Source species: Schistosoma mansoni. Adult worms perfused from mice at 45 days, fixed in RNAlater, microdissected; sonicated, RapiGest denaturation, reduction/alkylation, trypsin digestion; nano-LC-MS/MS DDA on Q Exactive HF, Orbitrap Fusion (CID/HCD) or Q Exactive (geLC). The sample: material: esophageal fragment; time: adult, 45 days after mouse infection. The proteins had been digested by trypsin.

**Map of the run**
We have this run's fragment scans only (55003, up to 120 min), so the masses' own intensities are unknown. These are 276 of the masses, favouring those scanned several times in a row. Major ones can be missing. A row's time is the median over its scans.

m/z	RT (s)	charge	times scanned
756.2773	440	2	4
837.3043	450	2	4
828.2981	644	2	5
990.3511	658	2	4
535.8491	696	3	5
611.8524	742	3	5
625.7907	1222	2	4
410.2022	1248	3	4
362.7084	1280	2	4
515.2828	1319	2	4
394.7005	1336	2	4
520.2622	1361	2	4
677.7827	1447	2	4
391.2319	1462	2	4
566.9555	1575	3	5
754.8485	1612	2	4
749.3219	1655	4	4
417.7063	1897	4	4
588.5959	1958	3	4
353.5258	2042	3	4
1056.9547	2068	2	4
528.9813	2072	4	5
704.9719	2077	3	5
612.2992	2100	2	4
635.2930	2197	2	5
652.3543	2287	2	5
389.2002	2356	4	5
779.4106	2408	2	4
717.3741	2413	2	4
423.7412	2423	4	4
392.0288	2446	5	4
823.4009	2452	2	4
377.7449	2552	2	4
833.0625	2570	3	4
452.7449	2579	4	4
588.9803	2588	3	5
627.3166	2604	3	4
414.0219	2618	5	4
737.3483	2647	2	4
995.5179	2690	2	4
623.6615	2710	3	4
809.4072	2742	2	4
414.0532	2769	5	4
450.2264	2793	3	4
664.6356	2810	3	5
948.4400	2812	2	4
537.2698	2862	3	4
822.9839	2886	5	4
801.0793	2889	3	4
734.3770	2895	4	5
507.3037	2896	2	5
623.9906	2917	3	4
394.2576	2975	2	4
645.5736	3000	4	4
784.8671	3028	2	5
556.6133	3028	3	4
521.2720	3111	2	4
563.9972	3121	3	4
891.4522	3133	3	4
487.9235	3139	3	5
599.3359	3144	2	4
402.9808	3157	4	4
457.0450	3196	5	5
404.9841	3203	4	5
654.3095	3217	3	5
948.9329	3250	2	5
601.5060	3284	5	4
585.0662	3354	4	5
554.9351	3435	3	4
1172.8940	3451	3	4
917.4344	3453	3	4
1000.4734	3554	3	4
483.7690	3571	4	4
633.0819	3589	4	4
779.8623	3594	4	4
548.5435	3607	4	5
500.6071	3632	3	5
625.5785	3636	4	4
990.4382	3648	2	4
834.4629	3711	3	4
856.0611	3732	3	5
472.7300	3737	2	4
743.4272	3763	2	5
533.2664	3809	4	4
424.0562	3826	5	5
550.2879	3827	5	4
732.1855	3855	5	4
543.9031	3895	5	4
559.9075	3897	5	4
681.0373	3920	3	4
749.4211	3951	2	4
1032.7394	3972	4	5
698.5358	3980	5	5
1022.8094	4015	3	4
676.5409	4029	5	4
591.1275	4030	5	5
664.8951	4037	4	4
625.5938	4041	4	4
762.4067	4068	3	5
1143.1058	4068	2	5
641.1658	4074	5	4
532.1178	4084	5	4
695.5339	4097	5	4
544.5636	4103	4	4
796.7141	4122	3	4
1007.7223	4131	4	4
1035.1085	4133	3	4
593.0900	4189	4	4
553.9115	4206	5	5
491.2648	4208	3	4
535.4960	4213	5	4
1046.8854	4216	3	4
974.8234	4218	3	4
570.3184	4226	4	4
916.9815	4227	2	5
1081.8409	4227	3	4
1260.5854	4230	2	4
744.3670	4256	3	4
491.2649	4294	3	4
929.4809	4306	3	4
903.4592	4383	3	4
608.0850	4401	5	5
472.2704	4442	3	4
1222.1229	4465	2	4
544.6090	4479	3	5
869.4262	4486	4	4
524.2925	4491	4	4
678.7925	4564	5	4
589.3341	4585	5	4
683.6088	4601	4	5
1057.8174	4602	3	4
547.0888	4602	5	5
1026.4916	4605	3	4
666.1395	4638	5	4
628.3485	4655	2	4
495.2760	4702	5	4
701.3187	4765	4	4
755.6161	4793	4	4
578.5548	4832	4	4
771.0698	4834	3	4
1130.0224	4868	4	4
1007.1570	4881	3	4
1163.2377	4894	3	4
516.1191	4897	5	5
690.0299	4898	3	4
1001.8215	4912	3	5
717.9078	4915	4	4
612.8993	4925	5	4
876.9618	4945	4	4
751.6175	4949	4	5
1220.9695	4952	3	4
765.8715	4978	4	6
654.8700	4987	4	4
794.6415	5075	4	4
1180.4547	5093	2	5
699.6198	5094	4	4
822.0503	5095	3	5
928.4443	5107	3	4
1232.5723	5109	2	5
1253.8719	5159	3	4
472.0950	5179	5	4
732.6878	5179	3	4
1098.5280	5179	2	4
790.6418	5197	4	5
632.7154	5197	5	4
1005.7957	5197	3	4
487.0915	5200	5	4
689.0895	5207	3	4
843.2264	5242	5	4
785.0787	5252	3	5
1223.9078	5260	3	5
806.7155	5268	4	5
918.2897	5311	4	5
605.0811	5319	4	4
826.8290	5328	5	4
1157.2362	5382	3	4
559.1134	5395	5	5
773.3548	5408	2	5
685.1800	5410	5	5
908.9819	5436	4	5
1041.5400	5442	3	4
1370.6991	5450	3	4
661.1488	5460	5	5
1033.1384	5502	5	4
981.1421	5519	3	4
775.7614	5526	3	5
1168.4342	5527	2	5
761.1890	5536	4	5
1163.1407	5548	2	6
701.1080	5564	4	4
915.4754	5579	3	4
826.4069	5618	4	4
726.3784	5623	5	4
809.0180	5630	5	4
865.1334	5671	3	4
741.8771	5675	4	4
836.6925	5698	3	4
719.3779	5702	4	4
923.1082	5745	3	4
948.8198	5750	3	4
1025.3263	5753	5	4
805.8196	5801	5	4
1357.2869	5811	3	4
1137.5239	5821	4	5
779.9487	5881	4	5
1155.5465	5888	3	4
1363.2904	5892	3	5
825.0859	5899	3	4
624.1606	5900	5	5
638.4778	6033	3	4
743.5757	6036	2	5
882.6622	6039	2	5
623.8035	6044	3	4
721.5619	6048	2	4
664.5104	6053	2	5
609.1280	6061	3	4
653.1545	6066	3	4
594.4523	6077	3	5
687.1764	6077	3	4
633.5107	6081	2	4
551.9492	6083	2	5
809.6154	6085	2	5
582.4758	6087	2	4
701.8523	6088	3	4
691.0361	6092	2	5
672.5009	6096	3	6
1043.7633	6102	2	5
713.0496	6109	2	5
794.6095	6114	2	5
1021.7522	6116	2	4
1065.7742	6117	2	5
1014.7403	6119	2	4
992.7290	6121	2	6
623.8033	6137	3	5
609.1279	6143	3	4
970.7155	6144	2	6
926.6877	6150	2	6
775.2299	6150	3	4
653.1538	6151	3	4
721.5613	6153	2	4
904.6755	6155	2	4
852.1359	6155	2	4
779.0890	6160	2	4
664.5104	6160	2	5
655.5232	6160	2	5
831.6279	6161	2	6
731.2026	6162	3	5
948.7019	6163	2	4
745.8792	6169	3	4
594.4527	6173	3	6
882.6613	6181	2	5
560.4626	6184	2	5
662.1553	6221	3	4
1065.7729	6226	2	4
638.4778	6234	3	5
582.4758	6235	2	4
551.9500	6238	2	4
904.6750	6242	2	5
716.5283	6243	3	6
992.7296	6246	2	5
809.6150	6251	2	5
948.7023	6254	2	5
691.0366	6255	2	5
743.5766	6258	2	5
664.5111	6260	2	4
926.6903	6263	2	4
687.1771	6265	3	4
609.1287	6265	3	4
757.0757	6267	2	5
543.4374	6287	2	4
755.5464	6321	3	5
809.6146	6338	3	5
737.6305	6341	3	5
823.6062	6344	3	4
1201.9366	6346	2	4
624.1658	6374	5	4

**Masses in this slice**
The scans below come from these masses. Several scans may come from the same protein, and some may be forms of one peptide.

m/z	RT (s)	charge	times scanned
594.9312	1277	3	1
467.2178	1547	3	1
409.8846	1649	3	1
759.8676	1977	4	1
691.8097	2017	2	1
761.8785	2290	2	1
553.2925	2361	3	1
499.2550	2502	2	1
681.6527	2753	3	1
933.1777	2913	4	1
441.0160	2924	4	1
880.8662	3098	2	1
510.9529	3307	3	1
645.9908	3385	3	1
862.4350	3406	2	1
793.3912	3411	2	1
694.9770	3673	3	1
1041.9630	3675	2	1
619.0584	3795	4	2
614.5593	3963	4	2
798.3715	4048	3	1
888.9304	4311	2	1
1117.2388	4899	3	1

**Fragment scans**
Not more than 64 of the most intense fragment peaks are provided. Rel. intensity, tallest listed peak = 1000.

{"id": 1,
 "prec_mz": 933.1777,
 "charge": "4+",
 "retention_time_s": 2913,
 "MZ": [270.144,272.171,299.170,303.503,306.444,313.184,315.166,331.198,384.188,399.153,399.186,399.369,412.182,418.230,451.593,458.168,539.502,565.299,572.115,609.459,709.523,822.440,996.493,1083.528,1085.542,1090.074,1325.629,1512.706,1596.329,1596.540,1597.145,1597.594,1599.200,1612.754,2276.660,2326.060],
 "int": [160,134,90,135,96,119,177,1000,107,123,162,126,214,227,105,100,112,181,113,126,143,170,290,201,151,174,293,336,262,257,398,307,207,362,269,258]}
Annotation: 331.198 [y3], 418.230 [y4], 565.299 [y5], 822.440 [y8], 996.493 [y10], 1083.528 [y11], 1325.629 [y13], 1612.754 [y15], 315.166 [b3], 313.184 [y3-H2O], 412.182 [b5-NH3]
Top hit: SNIGGLSSMQNTTHTNYSSHTWNQSSSSGLFSPSK
Assignment confidence: good

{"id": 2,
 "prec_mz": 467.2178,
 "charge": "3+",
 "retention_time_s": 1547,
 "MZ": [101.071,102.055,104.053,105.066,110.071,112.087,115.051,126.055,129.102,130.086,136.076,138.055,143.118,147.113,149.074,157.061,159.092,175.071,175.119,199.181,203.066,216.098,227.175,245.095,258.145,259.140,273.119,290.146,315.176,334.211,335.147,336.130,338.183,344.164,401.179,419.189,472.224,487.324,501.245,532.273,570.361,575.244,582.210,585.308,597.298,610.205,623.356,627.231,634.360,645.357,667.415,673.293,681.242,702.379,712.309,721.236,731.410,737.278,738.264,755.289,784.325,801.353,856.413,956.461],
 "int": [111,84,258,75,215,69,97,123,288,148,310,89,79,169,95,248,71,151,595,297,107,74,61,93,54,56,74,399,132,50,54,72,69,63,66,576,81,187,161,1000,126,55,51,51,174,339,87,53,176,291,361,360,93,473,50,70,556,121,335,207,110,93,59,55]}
Annotation: 175.119 [y1], 290.146 [y2], 419.189 [y3], 532.273 [y4], 645.357 [y5], 702.379 [y6], 216.098 [b2], 627.231 [b5], 755.289 [b7], 273.119 [y2-NH3], 401.179 [y3-H2O], 335.147 [b3-H2O], 336.130 [b3-NH3], 610.205 [b5-NH3], 681.242 [b6-NH3], 737.278 [b7-H2O], 738.264 [b7-NH3], 101.071 [a1], 199.181 [int LL-CO], 227.175 [int LL], 102.055 [immonium E], 110.071 [immonium H], 112.087 [immonium R-NH3]
Top hit: QSHC[+57.0215]NAGLLEDR
Assignment confidence: firm

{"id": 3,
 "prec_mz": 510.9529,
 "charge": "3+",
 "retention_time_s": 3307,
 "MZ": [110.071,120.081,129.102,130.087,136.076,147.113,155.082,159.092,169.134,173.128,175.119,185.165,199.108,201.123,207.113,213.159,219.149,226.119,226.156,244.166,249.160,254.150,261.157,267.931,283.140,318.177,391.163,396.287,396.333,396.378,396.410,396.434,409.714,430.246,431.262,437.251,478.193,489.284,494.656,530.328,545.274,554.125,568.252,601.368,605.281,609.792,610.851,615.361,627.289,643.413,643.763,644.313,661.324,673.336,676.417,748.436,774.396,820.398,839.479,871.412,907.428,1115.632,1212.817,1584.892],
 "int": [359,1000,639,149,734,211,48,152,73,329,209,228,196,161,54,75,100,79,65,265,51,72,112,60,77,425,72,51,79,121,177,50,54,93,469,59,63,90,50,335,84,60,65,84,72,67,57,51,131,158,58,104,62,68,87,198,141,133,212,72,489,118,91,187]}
Annotation: 147.113 [y1], 261.157 [y2], 318.177 [y3], 431.262 [y4], 530.328 [y5], 643.413 [y6], 644.313 [b5], 129.102 [y1-H2O], 130.087 [y1-NH3], 627.289 [b5-NH3], 871.412 [b7-NH3], 774.396 [int PERFPF], 120.081 [immonium F]
Top hit: NPERFPFIVIGNK
Assignment confidence: firm

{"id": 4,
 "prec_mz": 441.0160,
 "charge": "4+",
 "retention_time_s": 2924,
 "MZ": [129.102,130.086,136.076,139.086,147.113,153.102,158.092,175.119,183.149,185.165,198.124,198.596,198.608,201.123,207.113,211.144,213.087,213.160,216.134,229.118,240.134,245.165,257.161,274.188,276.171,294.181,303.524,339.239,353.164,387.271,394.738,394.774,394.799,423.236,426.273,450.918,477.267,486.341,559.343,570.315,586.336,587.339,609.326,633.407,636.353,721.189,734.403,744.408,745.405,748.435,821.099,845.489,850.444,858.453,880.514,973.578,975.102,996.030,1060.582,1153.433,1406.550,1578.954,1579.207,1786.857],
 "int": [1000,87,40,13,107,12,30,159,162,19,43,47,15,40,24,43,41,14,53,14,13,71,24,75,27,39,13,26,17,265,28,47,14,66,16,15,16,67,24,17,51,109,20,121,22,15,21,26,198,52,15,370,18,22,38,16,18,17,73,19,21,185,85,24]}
Annotation: 175.119 [y1], 274.188 [y2], 387.271 [y3], 486.341 [y4], 633.407 [y5], 748.435 [y6], 845.489 [y7], 973.578 [y8], 216.134 [b2], 426.273 [b4], 394.738 [b7^2], 158.092 [y1-NH3], 257.161 [y2-NH3], 198.124 [b2-H2O], 339.239 [int KPL]
Top hit: SKPLKSFKPDFVLVR
Assignment confidence: firm

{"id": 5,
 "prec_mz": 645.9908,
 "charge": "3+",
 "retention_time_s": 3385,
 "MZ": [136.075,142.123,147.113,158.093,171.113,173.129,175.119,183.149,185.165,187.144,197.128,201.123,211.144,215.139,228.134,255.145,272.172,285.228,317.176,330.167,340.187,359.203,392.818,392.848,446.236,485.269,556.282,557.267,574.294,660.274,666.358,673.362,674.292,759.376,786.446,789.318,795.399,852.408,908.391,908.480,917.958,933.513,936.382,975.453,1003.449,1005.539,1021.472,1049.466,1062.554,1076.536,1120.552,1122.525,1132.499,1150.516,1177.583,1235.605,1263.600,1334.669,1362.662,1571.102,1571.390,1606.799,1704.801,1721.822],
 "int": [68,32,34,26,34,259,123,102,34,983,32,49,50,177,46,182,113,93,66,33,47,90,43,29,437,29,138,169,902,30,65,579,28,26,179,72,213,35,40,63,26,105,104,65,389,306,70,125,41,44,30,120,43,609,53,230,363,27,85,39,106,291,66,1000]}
Annotation: 175.119 [y1], 272.172 [y2], 359.203 [y3], 446.236 [y4], 574.294 [y5], 673.362 [y6], 786.446 [y7], 933.513 [y8], 1062.554 [y9], 1177.583 [y10], 1606.799 [y13], 1721.822 [y14], 917.958 [y15^2], 215.139 [b2], 330.167 [b3], 759.376 [b6], 1003.449 [b8], 1150.516 [b9], 1263.600 [b10], 1362.662 [b11], 158.093 [y1-NH3], 255.145 [y2-NH3], 556.282 [y5-H2O], 557.267 [y5-NH3], 1704.801 [y14-NH3], 852.408 [y14-H2O^2], 197.128 [b2-H2O], 1132.499 [b9-H2O], 187.144 [a2], 975.453 [a8], 1122.525 [a9], 1235.605 [a10], 1334.669 [a11], 228.134 [int VQ]
Top hit: TLDSWRDEFLVQSSPR
Assignment confidence: firm

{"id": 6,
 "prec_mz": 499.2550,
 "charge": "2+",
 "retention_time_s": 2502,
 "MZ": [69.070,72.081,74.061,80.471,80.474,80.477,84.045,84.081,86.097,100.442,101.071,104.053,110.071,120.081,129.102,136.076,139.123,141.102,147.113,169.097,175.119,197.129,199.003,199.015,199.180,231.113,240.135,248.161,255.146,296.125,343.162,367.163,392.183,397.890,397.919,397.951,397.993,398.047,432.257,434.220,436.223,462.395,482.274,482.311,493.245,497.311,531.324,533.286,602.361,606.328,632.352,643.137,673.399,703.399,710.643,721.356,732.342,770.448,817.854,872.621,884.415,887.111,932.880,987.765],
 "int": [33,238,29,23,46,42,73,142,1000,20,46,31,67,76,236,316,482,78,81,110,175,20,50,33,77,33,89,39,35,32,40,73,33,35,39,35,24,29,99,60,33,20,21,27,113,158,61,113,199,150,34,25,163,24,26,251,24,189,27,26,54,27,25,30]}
Annotation: 147.113 [y1], 248.161 [y2], 436.223 [y4], 493.245 [y5], 606.328 [y6], 721.356 [y7], 884.415 [y8], 392.183 [b3], 129.102 [y1-H2O], 732.342 [b7-H2O], 343.162 [int DLGG], 74.061 [immonium T], 84.081 [immonium K-NH3], 86.097 [immonium L/I], 104.053 [immonium M], 136.076 [immonium Y]
Top hit: IYDLGGMTK
Assignment confidence: firm
Probable second peptide in the scan: LLPAAVVASR/2 at m/z 498.81, with 175.119 [y1], 432.257 [y4], 531.324 [y5], 602.361 [y6], 673.399 [y7], 770.448 [y8]

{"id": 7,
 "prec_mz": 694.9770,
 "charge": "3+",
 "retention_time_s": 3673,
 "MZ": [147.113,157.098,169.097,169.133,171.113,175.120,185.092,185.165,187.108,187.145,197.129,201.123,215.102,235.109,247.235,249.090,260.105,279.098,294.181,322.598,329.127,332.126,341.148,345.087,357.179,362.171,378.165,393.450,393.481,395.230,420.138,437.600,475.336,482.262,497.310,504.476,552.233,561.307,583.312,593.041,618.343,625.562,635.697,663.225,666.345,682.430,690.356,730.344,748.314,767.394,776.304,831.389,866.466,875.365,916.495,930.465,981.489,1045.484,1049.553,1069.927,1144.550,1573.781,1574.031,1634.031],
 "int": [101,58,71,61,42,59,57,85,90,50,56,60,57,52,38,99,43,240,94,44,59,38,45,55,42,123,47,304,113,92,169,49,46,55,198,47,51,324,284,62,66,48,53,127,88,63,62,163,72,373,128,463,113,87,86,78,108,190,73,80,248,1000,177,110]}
Annotation: 147.113 [y1], 294.181 [y2], 395.230 [y3], 482.262 [y4], 583.312 [y5], 730.344 [y6], 831.389 [y7], 930.465 [y8], 1045.484 [y9], 663.225 [b6], 776.304 [b7], 875.365 [b8], 666.345 [y6-CH4SO], 767.394 [y7-CH4SO], 866.466 [y8-CH4SO], 981.489 [y9-CH4SO], 1144.550 [y10-CH4SO], 748.314 [a7], 378.165 [int VYD], 420.138 [int C[+57.0215]C[+57.0215]V]
Top hit: GADC[+57.0215]C[+57.0215]VLVYDVTM[+15.9949]TSTFK
Assignment confidence: firm

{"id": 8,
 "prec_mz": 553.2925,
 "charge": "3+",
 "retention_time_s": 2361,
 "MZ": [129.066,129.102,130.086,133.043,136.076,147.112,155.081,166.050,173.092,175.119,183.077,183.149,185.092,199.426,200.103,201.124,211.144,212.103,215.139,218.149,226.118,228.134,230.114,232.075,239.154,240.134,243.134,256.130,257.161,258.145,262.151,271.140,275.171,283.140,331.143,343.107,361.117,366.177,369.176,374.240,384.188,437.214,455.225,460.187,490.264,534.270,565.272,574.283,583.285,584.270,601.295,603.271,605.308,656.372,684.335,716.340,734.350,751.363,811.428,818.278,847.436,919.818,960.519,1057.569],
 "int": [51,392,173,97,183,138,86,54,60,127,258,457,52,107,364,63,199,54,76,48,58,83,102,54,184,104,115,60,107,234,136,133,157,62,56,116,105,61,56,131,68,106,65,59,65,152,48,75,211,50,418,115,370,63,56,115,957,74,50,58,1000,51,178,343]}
Annotation: 147.112 [y1], 275.171 [y2], 374.240 [y3], 534.270 [y4], 605.308 [y5], 734.350 [y6], 847.436 [y7], 960.519 [y8], 1057.569 [y9], 200.103 [b2], 271.140 [b3], 601.295 [b6], 811.428 [b8], 129.102 [y1-H2O], 130.086 [y1-NH3], 257.161 [y2-H2O], 258.145 [y2-NH3], 716.340 [y6-H2O], 183.077 [b2-NH3], 455.225 [b5-H2O], 583.285 [b6-H2O], 584.270 [b6-NH3], 155.081 [int AT-H2O], 173.092 [int AT], 183.149 [int PL-CO], 211.144 [int PL], 212.103 [int TQ-H2O], 215.139 [int IE-CO], 226.118 [int QP], 228.134 [int VQ], 230.114 [int TQ], 232.075 [int AC[+57.0215]], 243.134 [int IE], 331.143 [int AC[+57.0215]V], 343.107 [int EAC[+57.0215]-H2O], 361.117 [int EAC[+57.0215]], 460.187 [int EAC[+57.0215]V], 684.335 [int PLIEAC[+57.0215]], 133.043 [immonium C(cam)]
Top hit: AQATTQPLIEAC[+57.0215]VQK
Assignment confidence: firm

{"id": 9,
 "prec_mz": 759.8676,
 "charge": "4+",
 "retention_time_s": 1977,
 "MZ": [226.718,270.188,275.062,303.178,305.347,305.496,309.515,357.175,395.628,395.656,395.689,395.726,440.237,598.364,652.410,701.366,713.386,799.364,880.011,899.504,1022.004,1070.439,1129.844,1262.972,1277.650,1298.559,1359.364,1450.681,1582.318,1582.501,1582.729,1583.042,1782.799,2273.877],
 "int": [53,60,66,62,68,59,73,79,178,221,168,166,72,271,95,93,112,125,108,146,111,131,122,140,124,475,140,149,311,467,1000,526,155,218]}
Annotation: 303.178 [y2], 440.237 [y3], 1070.439 [y8], 1298.559 [y10]
Top hit: LSAASKDPDQQLPSATKLDQEEDEHQR
Assignment confidence: tentative

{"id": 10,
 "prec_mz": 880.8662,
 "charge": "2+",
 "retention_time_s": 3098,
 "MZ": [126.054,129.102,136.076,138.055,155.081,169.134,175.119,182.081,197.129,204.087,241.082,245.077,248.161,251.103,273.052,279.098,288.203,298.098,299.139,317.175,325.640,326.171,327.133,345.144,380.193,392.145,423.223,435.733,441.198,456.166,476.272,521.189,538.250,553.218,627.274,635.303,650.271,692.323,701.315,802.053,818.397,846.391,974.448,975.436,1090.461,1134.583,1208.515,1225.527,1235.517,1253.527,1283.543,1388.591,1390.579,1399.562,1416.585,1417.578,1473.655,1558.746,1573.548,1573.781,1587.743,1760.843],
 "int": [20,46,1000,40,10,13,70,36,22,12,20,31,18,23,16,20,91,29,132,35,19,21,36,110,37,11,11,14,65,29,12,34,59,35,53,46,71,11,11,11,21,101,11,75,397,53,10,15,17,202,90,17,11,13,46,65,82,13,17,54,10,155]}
Annotation: 182.081 [y1], 345.144 [y2], 1208.515 [y9], 298.098 [b2], 456.166 [b4], 553.218 [b5], 650.271 [b6], 846.391 [b8], 975.436 [b9], 1090.461 [b10], 1253.527 [b11], 1416.585 [b12], 327.133 [y2-H2O], 1235.517 [b11-H2O], 818.397 [a8], 1225.527 [a11], 1388.591 [a12], 155.081 [int GP], 169.134 [int PV-CO], 197.129 [int PV], 245.077 [int ED], 251.103 [int DY-CO], 279.098 [int DY], 326.171 [int PVE], 423.223 [int PPVE], 441.198 [int PVED], 538.250 [int PPVED], 635.303 [int PPPVED], 701.315 [int PPVEDY], 136.076 [immonium Y], 1417.578 [b12 M+1]
Top hit: HC[+57.0215]TGPPPVEDYYYY
Assignment confidence: firm

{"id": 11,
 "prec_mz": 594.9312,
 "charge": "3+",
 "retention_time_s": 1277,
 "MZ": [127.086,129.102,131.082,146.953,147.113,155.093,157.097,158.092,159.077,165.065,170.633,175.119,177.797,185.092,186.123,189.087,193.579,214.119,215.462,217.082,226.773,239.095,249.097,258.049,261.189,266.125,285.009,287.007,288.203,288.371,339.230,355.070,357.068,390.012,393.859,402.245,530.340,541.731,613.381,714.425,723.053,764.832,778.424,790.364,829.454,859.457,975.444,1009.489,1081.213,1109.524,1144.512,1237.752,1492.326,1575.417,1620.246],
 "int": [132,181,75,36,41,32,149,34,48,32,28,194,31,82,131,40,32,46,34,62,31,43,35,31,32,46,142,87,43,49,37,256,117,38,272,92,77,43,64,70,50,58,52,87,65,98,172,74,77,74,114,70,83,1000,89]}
Annotation: 175.119 [y1], 288.203 [y2], 402.245 [y3], 530.340 [y4], 778.424 [y6], 1109.524 [y9], 159.077 [b2], 158.092 [y1-NH3], 613.381 [y5-CH4SO], 714.425 [y6-CH4SO], 829.454 [y7-CH4SO], 131.082 [a2]
Top hit: TGPSSEDTDDTM[+15.9949]KNLR
Assignment confidence: good

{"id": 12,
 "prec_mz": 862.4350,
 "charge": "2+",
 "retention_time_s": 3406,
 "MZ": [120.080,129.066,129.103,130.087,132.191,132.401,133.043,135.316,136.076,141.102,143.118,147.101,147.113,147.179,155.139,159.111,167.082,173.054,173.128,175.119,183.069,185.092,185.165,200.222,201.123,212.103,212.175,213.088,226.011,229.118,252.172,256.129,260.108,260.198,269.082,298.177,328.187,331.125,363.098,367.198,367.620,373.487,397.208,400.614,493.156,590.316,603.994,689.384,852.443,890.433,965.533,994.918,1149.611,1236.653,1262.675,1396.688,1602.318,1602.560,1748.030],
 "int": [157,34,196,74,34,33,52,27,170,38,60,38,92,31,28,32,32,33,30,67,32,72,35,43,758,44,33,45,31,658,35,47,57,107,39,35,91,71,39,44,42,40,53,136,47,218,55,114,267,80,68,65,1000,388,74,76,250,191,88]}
Annotation: 147.113 [y1], 260.198 [y2], 590.316 [y5], 689.384 [y6], 852.443 [y7], 965.533 [y8], 1149.611 [y10], 1236.653 [y11], 1396.688 [y12], 229.118 [b2], 328.187 [b3], 129.103 [y1-H2O], 130.087 [y1-NH3], 201.123 [a2], 167.082 [int SP-H2O], 185.092 [int SP], 260.108 [int VC[+57.0215]], 298.177 [int PSL], 331.125 [int SQD], 133.043 [immonium C(cam)], 136.076 [immonium Y]
Top hit: DIVC[+57.0215]SPSLYVSQDIK
Assignment confidence: firm

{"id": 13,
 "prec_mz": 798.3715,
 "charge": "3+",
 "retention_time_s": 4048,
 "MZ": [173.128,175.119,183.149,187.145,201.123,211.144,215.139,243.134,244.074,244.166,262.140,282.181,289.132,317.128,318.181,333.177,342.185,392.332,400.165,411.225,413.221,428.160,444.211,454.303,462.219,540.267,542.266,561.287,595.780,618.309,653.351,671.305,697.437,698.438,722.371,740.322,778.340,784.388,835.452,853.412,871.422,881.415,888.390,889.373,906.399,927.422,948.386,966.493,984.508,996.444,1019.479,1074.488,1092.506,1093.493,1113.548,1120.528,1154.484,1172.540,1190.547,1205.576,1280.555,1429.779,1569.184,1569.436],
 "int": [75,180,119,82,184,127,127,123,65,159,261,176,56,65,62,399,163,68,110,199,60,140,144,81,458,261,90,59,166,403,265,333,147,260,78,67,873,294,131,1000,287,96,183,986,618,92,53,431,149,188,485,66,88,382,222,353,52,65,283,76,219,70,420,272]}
Annotation: 262.140 [y2], 333.177 [y3], 462.219 [y4], 561.287 [y5], 618.309 [y6], 778.340 [y7], 906.399 [y8], 1019.479 [y9], 1120.528 [y10], 1280.555 [y11], 342.185 [b3], 413.221 [b4], 542.266 [b5], 671.305 [b6], 784.388 [b7], 871.422 [b8], 984.508 [b9], 1113.548 [b10], 444.211 [y4-H2O], 888.390 [y8-H2O], 889.373 [y8-NH3], 1074.488 [y19-NH3^2], 853.412 [b8-H2O], 966.493 [b9-H2O], 173.128 [int LS-CO], 183.149 [int PI-CO], 187.145 [int TI-CO], 201.123 [int LS], 211.144 [int PI], 215.139 [int TI], 243.134 [int EL], 282.181 [int PIA], 317.128 [int C[+57.0215]GV], 411.225 [int PIAE], 540.267 [int PIAEE], 653.351 [int PIAEEL]
Top hit: MPIAEELSIEC[+57.0215]TIQC[+57.0215]GVEADK
Assignment confidence: firm

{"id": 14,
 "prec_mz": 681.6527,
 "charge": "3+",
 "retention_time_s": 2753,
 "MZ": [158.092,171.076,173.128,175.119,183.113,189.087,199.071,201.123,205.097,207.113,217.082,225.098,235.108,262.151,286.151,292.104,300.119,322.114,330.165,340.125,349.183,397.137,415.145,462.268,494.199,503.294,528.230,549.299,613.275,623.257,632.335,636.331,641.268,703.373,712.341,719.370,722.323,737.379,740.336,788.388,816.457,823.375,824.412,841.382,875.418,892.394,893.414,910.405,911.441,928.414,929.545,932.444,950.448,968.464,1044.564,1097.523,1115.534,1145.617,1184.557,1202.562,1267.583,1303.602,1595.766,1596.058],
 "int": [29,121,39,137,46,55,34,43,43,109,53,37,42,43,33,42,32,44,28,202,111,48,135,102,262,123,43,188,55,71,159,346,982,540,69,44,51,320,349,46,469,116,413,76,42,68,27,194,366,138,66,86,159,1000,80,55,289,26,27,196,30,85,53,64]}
Annotation: 175.119 [y1], 262.151 [y2], 349.183 [y3], 462.268 [y4], 549.299 [y5], 636.331 [y6], 737.379 [y7], 824.412 [y8], 911.441 [y9], 968.464 [y10], 1115.534 [y11], 1202.562 [y12], 1303.602 [y13], 225.098 [b2], 340.125 [b3], 494.199 [b5], 641.268 [b6], 740.336 [b7], 841.382 [b8], 928.414 [b9], 158.092 [y1-NH3], 719.370 [y7-H2O], 950.448 [y10-H2O], 1097.523 [y11-H2O], 1184.557 [y12-H2O], 322.114 [b3-H2O], 623.257 [b6-H2O], 722.323 [b7-H2O], 823.375 [b8-H2O], 910.405 [b9-H2O], 613.275 [a6], 712.341 [a7], 171.076 [int TS-H2O], 173.128 [int VT-CO], 183.113 [int VT-H2O], 189.087 [int TS], 201.123 [int VT], 205.097 [int GF], 207.113 [int SF-CO], 235.108 [int SF], 300.119 [int SDP]
Top hit: HSDPGFVTSFGSSTSSLSSR
Assignment confidence: firm

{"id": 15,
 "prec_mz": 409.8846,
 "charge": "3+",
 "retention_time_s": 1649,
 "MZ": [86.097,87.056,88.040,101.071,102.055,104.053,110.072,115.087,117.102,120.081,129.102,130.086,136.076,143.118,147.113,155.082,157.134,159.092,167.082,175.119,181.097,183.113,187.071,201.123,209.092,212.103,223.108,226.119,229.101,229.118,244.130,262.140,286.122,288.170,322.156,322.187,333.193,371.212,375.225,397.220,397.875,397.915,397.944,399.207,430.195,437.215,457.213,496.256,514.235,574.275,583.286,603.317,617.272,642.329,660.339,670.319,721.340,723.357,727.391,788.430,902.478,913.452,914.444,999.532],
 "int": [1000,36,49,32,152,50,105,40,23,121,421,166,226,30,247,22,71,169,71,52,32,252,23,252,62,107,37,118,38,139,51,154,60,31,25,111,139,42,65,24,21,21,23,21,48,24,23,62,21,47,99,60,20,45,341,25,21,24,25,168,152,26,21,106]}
Annotation: 147.113 [y1], 262.140 [y2], 375.225 [y3], 603.317 [y5], 660.339 [y6], 788.430 [y7], 902.478 [y8], 999.532 [y9], 229.118 [b2], 129.102 [y1-H2O], 130.086 [y1-NH3], 244.130 [y2-H2O], 642.329 [y6-H2O], 322.156 [y6-NH3^2], 201.123 [a2], 155.082 [int GP], 212.103 [int PN], 229.101 [int PM], 286.122 [int GPM], 397.220 [int PNKG], 399.207 [int GPMI], 457.213 [int PMID], 86.097 [immonium L/I], 87.056 [immonium N], 88.040 [immonium D], 104.053 [immonium M]
Top hit: LDPNKGPMIDK
Assignment confidence: firm

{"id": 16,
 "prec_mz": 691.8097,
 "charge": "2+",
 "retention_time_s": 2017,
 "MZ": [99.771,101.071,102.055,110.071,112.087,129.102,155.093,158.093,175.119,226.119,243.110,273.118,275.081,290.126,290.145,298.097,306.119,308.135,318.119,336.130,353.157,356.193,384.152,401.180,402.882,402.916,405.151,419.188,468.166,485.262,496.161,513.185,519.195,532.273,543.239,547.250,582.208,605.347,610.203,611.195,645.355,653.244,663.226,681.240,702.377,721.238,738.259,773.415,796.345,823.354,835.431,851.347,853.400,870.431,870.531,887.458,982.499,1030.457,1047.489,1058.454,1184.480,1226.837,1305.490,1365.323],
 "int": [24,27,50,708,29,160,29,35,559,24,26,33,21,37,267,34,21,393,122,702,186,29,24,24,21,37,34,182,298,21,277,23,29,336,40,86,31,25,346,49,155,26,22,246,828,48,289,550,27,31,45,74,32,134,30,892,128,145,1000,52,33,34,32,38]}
Against scan 2, this peptide measures about 17.03 Da lighter. Shared peaks include that scan's y1, y2, y3, y4, y5 and y6. Shifted by that mass: that scan's b5 to 610.203, b7 to 738.259.
Annotation: 175.119 [y1], 290.145 [y2], 419.188 [y3], 532.273 [y4], 645.355 [y5], 702.377 [y6], 773.415 [y7], 887.458 [y8], 1047.489 [y9], 336.130 [b3], 496.161 [b4], 610.203 [b5], 681.240 [b6], 738.259 [b7], 851.347 [b8], 158.093 [y1-NH3], 273.118 [y2-NH3], 401.180 [y3-H2O], 870.431 [y8-NH3], 1030.457 [y9-NH3], 318.119 [b3-H2O], 663.226 [b6-H2O], 721.238 [b7-NH3], 308.135 [a3], 468.166 [a4], 582.208 [a5], 653.244 [a6], 823.354 [a8], 243.110 [int NAG], 275.081 [int C[+57.0215]N], 298.097 [int HC[+57.0215]], 356.193 [int NAGL], 101.071 [immonium Q], 102.055 [immonium E], 110.071 [immonium H], 112.087 [immonium R-NH3]
Top hit: [-17.0265]-QSHC[+57.0215]NAGLLEDR
Assignment confidence: firm
Probable second peptide in the scan: DGVQFTEGC[+57.0215]IKK/2 at m/z 691.34, with 547.250 [b5], 605.347 [y5], 835.431 [y7], 982.499 [y8]

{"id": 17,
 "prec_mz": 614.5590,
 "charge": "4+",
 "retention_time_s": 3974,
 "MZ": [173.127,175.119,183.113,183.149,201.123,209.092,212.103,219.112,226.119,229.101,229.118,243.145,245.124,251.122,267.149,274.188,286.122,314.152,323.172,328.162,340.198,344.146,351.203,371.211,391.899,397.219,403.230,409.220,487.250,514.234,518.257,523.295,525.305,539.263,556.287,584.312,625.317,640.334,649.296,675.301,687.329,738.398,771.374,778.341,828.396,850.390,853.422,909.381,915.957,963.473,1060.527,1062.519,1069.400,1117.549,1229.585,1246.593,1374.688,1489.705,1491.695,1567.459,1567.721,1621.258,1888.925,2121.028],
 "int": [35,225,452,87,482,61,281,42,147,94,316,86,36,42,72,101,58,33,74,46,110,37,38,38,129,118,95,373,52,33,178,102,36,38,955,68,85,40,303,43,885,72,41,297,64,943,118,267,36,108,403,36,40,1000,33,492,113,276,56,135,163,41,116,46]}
Relative to scan 15, the neutral mass is about 1227.57 Da heavier. Shared peaks include scan 15's b2. Shifted by that mass: that scan's y1 to 1374.688 (y11 here), y2 to 1489.705 (y12 here).
Annotation: 175.119 [y1], 409.220 [y3], 556.287 [y4], 687.329 [y5], 850.390 [y6], 963.473 [y7], 1060.527 [y8], 1117.549 [y9], 1246.593 [y10], 1374.688 [y11], 1489.705 [y12], 915.957 [y15^2], 229.118 [b2], 853.422 [b8], 245.124 [y2-NH3], 539.263 [y4-NH3], 201.123 [a2], 212.103 [int PN], 229.101 [int PM], 243.145 [int NK], 286.122 [int GPM], 340.198 [int PNK], 397.219 [int PNKG], 625.317 [int PNKGPM]
Top hit: LDPNKGPMIDKEGPIYMFFSR
Assignment confidence: firm

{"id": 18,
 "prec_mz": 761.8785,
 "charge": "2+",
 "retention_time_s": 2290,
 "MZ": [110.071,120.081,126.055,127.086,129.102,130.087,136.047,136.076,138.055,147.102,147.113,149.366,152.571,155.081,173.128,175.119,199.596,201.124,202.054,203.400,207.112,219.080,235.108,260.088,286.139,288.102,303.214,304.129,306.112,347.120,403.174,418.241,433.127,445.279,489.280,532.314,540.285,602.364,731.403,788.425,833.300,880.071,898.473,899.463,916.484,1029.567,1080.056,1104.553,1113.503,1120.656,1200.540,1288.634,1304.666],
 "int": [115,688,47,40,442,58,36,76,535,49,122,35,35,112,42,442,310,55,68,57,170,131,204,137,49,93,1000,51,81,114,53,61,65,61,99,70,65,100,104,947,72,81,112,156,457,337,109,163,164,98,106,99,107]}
Annotation: 175.119 [y1], 303.214 [y2], 418.241 [y3], 489.280 [y4], 602.364 [y5], 731.403 [y6], 788.425 [y7], 916.484 [y8], 1029.567 [y9], 235.108 [b2], 898.473 [y8-H2O], 899.463 [y8-NH3], 304.129 [b3-H2O], 207.112 [a2], 260.088 [int SGD], 286.139 [int GDL], 347.120 [int SSGD], 120.081 [immonium F]
Top hit: FSSGDLQGELADKR
Assignment confidence: firm

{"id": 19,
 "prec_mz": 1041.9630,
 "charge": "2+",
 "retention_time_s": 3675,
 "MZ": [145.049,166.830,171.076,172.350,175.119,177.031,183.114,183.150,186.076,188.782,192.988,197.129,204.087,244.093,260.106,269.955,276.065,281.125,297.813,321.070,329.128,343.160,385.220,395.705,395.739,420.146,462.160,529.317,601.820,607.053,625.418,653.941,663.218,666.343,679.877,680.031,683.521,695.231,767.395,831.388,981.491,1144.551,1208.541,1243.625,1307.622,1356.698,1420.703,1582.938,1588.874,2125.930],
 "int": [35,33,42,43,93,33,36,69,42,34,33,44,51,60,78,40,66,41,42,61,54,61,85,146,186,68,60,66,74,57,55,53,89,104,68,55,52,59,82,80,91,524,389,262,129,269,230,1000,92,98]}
Annotation: 831.388 [y7], 1208.541 [y10], 1307.622 [y11], 1420.703 [y12], 244.093 [b3], 663.218 [b6], 666.343 [y6-CH4SO], 767.395 [y7-CH4SO], 981.491 [y9-CH4SO], 1144.551 [y10-CH4SO], 1243.625 [y11-CH4SO], 1356.698 [y12-CH4SO]
Top hit: GADC[+57.0215]C[+57.0215]VLVYDVTM[+15.9949]TSTFK
Assignment confidence: good

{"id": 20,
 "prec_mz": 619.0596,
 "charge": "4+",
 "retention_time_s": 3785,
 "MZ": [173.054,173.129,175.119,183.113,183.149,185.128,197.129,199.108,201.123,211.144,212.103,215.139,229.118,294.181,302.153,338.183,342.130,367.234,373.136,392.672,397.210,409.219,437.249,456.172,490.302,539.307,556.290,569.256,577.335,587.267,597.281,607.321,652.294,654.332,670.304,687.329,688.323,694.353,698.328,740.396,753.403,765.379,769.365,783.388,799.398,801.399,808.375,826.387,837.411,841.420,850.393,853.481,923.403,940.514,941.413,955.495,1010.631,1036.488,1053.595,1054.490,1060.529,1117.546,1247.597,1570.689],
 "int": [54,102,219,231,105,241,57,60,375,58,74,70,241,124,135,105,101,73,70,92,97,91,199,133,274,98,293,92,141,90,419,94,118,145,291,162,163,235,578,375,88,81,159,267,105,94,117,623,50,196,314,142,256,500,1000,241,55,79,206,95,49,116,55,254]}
Annotation: 175.119 [y1], 409.219 [y3], 556.290 [y4], 687.329 [y5], 850.393 [y6], 1060.529 [y8], 1117.546 [y9], 229.118 [b2], 670.304 [y5-NH3], 607.321 [b6-H2O], 201.123 [a2]
Top hit: LDPNKGPM[+15.9949]IDKEGPIYMFFSR at M+2
Assignment confidence: fair
Alternative assignments: LDPNKGP[+15.9949]MIDKEGPIYMFFSR at M+2, speculative
The fragments leave the site open.

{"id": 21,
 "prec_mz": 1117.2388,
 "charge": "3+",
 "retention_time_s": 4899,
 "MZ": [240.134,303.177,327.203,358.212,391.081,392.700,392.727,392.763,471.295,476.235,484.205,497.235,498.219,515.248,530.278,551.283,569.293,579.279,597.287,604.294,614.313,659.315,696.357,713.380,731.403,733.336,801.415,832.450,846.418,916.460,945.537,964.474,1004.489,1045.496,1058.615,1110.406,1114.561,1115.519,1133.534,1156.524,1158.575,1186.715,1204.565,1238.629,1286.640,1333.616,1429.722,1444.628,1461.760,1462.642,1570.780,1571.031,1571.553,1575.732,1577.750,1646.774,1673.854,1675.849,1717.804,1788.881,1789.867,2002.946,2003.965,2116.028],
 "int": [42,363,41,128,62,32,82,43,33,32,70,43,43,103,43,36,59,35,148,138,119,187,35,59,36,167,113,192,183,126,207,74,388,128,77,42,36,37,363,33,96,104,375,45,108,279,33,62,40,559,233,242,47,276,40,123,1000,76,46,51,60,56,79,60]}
Annotation: 303.177 [y2], 731.403 [y6], 832.450 [y7], 945.537 [y8], 1058.615 [y9], 1186.715 [y10], 1461.760 [y12], 1673.854 [y14], 1788.881 [y15], 2003.965 [y17], 614.313 [b6], 713.380 [b7], 240.134 [b3-H2O], 484.205 [b5-NH3], 597.287 [b6-NH3], 696.357 [b7-NH3], 327.203 [int NLV], 358.212 [int PIF], 471.295 [int PIFL]
Top hit: VSAENLVYPIFLSQDPDC[+57.0215]DKIITSLIDQR
Assignment confidence: good

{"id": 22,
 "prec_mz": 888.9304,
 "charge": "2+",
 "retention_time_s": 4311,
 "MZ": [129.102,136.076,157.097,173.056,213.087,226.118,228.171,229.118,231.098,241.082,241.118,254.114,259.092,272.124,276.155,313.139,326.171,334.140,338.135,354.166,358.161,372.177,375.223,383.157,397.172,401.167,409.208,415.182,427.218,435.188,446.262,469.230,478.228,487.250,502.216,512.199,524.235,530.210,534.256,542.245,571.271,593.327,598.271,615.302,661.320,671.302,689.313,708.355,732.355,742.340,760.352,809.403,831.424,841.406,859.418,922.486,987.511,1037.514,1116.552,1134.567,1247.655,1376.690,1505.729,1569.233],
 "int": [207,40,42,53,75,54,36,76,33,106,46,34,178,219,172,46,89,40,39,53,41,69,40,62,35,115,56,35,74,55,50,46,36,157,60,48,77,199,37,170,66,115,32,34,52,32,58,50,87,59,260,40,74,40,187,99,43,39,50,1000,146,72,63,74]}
Annotation: 276.155 [y2], 375.223 [y3], 446.262 [y4], 593.327 [y5], 708.355 [y6], 809.403 [y7], 922.486 [y8], 1037.514 [y9], 1134.567 [y10], 1247.655 [y11], 1376.690 [y12], 1505.729 [y13], 831.424 [y15^2], 173.056 [b2], 272.124 [b3], 401.167 [b4], 530.210 [b5], 1116.552 [y10-H2O], 254.114 [b3-H2O], 383.157 [b4-H2O], 512.199 [b5-H2O], 502.216 [a5], 129.102 [int GV-CO], 157.097 [int GV], 213.087 [int PD], 228.171 [int VK], 229.118 [int VE], 231.098 [int EE-CO], 241.082 [int EE-H2O], 259.092 [int EE], 326.171 [int LPD], 334.140 [int DFA], 354.166 [int EEL-H2O], 358.161 [int VEE], 372.177 [int EEL], 415.182 [int GVEE], 427.218 [int PDLT], 435.188 [int TDFA], 469.230 [int EELP], 542.245 [int PDLTD], 689.313 [int PDLTDF]
Top hit: DGVEELPDLTDFAVKE
Assignment confidence: fair

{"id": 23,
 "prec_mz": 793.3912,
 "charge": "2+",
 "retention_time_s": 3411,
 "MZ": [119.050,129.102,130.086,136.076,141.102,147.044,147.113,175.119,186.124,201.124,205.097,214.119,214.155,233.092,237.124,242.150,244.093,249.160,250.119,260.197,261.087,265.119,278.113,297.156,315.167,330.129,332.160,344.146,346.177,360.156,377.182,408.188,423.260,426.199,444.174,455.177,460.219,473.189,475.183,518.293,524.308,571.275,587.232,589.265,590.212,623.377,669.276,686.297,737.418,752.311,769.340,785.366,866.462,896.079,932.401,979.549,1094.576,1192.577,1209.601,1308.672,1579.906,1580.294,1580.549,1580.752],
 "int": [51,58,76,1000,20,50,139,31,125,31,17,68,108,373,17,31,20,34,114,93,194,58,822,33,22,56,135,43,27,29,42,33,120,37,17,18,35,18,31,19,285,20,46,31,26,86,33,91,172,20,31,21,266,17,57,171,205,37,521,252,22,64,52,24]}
Annotation: 147.113 [y1], 260.197 [y2], 423.260 [y3], 524.308 [y4], 623.377 [y5], 737.418 [y6], 866.462 [y7], 979.549 [y8], 1094.576 [y9], 1209.601 [y10], 1308.672 [y11], 278.113 [b2], 377.182 [b3], 129.102 [y1-H2O], 130.086 [y1-NH3], 1192.577 [y10-NH3], 261.087 [b2-NH3], 360.156 [b3-NH3], 475.183 [b4-NH3], 590.212 [b5-NH3], 250.119 [a2], 186.124 [int NV-CO], 201.124 [int VT], 214.119 [int NV], 237.124 [int TY-CO], 244.093 [int EN], 265.119 [int TY], 297.156 [int NVT-H2O], 315.167 [int NVT], 330.129 [int VDD], 344.146 [int DDL], 444.174 [int NVDD], 473.189 [int DDLE], 136.076 [immonium Y]
Top hit: YNVDDLENVTYIK
Assignment confidence: firm

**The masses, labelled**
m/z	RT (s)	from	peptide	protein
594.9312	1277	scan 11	TGPSSEDTDDTM[+15.9949]KNLR	Putative synapsin (A0A3Q0KL50)
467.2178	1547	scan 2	QSHC[+57.0215]NAGLLEDR	RGS domain-containing protein (G4LX25)
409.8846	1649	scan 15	LDPNKGPMIDK	RGS domain-containing protein (G4LX25)
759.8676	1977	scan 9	LSAASKDPDQQLPSATKLDQEEDEHQR (uncertain)	Protein phosphatase inhibitor 2 (G4VPT3), if the peptide is right
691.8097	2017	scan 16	[-17.0265]-QSHC[+57.0215]NAGLLEDR	RGS domain-containing protein (G4LX25)
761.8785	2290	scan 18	FSSGDLQGELADKR	Putative synapsin (A0A3Q0KL50)
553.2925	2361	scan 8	AQATTQPLIEAC[+57.0215]VQK	Transmembrane protein (A0A3Q0KUC1)
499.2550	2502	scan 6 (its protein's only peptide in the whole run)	IYDLGGMTK	Uncharacterized protein (A0A5K4F5S5) (rests on one peptide)
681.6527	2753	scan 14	HSDPGFVTSFGSSTSSLSSR	Putative synapsin (A0A3Q0KL50)
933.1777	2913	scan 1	SNIGGLSSMQNTTHTNYSSHTWNQSSSSGLFSPSK	Putative synapsin (A0A3Q0KL50)
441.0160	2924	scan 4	SKPLKSFKPDFVLVR	Putative synapsin (A0A3Q0KL50)
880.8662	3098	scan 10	HC[+57.0215]TGPPPVEDYYYY	Transmembrane protein (A0A3Q0KUC1)
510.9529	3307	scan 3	NPERFPFIVIGNK	Putative rab9 and (G4V6R4)
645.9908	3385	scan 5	TLDSWRDEFLVQSSPR	Putative rab9 and (G4V6R4)
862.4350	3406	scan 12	DIVC[+57.0215]SPSLYVSQDIK	Helicase, putative (A0A3Q0KMR1)
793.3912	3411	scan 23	YNVDDLENVTYIK	RGS domain-containing protein (G4LX25)
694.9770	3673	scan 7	GADC[+57.0215]C[+57.0215]VLVYDVTM[+15.9949]TSTFK	Putative rab9 and (G4V6R4)
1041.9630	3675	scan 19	GADC[+57.0215]C[+57.0215]VLVYDVTM[+15.9949]TSTFK	Putative rab9 and (G4V6R4)
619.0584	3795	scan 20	LDPNKGPM[+15.9949]IDKEGPIYMFFSR at M+2 (site uncertain)	RGS domain-containing protein (G4LX25)
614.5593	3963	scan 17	LDPNKGPMIDKEGPIYMFFSR	RGS domain-containing protein (G4LX25)
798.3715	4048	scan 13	MPIAEELSIEC[+57.0215]TIQC[+57.0215]GVEADK	Transmembrane protein (A0A3Q0KUC1)
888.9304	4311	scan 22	DGVEELPDLTDFAVKE (uncertain)	-
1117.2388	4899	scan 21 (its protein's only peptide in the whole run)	VSAENLVYPIFLSQDPDC[+57.0215]DKIITSLIDQR	Delta-aminolevulinic acid dehydratase (A0A3Q0KFB6) (rests on one peptide)

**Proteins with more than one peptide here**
- Scans 1, 4, 11, 14 and 18: 5 peptides of Putative synapsin (A0A3Q0KL50). These scans cover residues 13-26, 233-247, 586-605, 639-673 and 758-773 of its 783 residues.
- Scans 2, 15, 16, 17, 20 and 23: 4 peptides of RGS domain-containing protein (G4LX25). These scans cover residues 66-77 and 238-271 of its 306 residues.
- Scans 3, 5, 7 and 19: 3 peptides of Putative rab9 and (G4V6R4). These scans cover residues 80-126 of its 205 residues.
- Scans 8, 10 and 13: 3 peptides of Transmembrane protein (A0A3Q0KUC1). These scans cover residues 27-47, 51-65 and 72-85 of its 85 residues.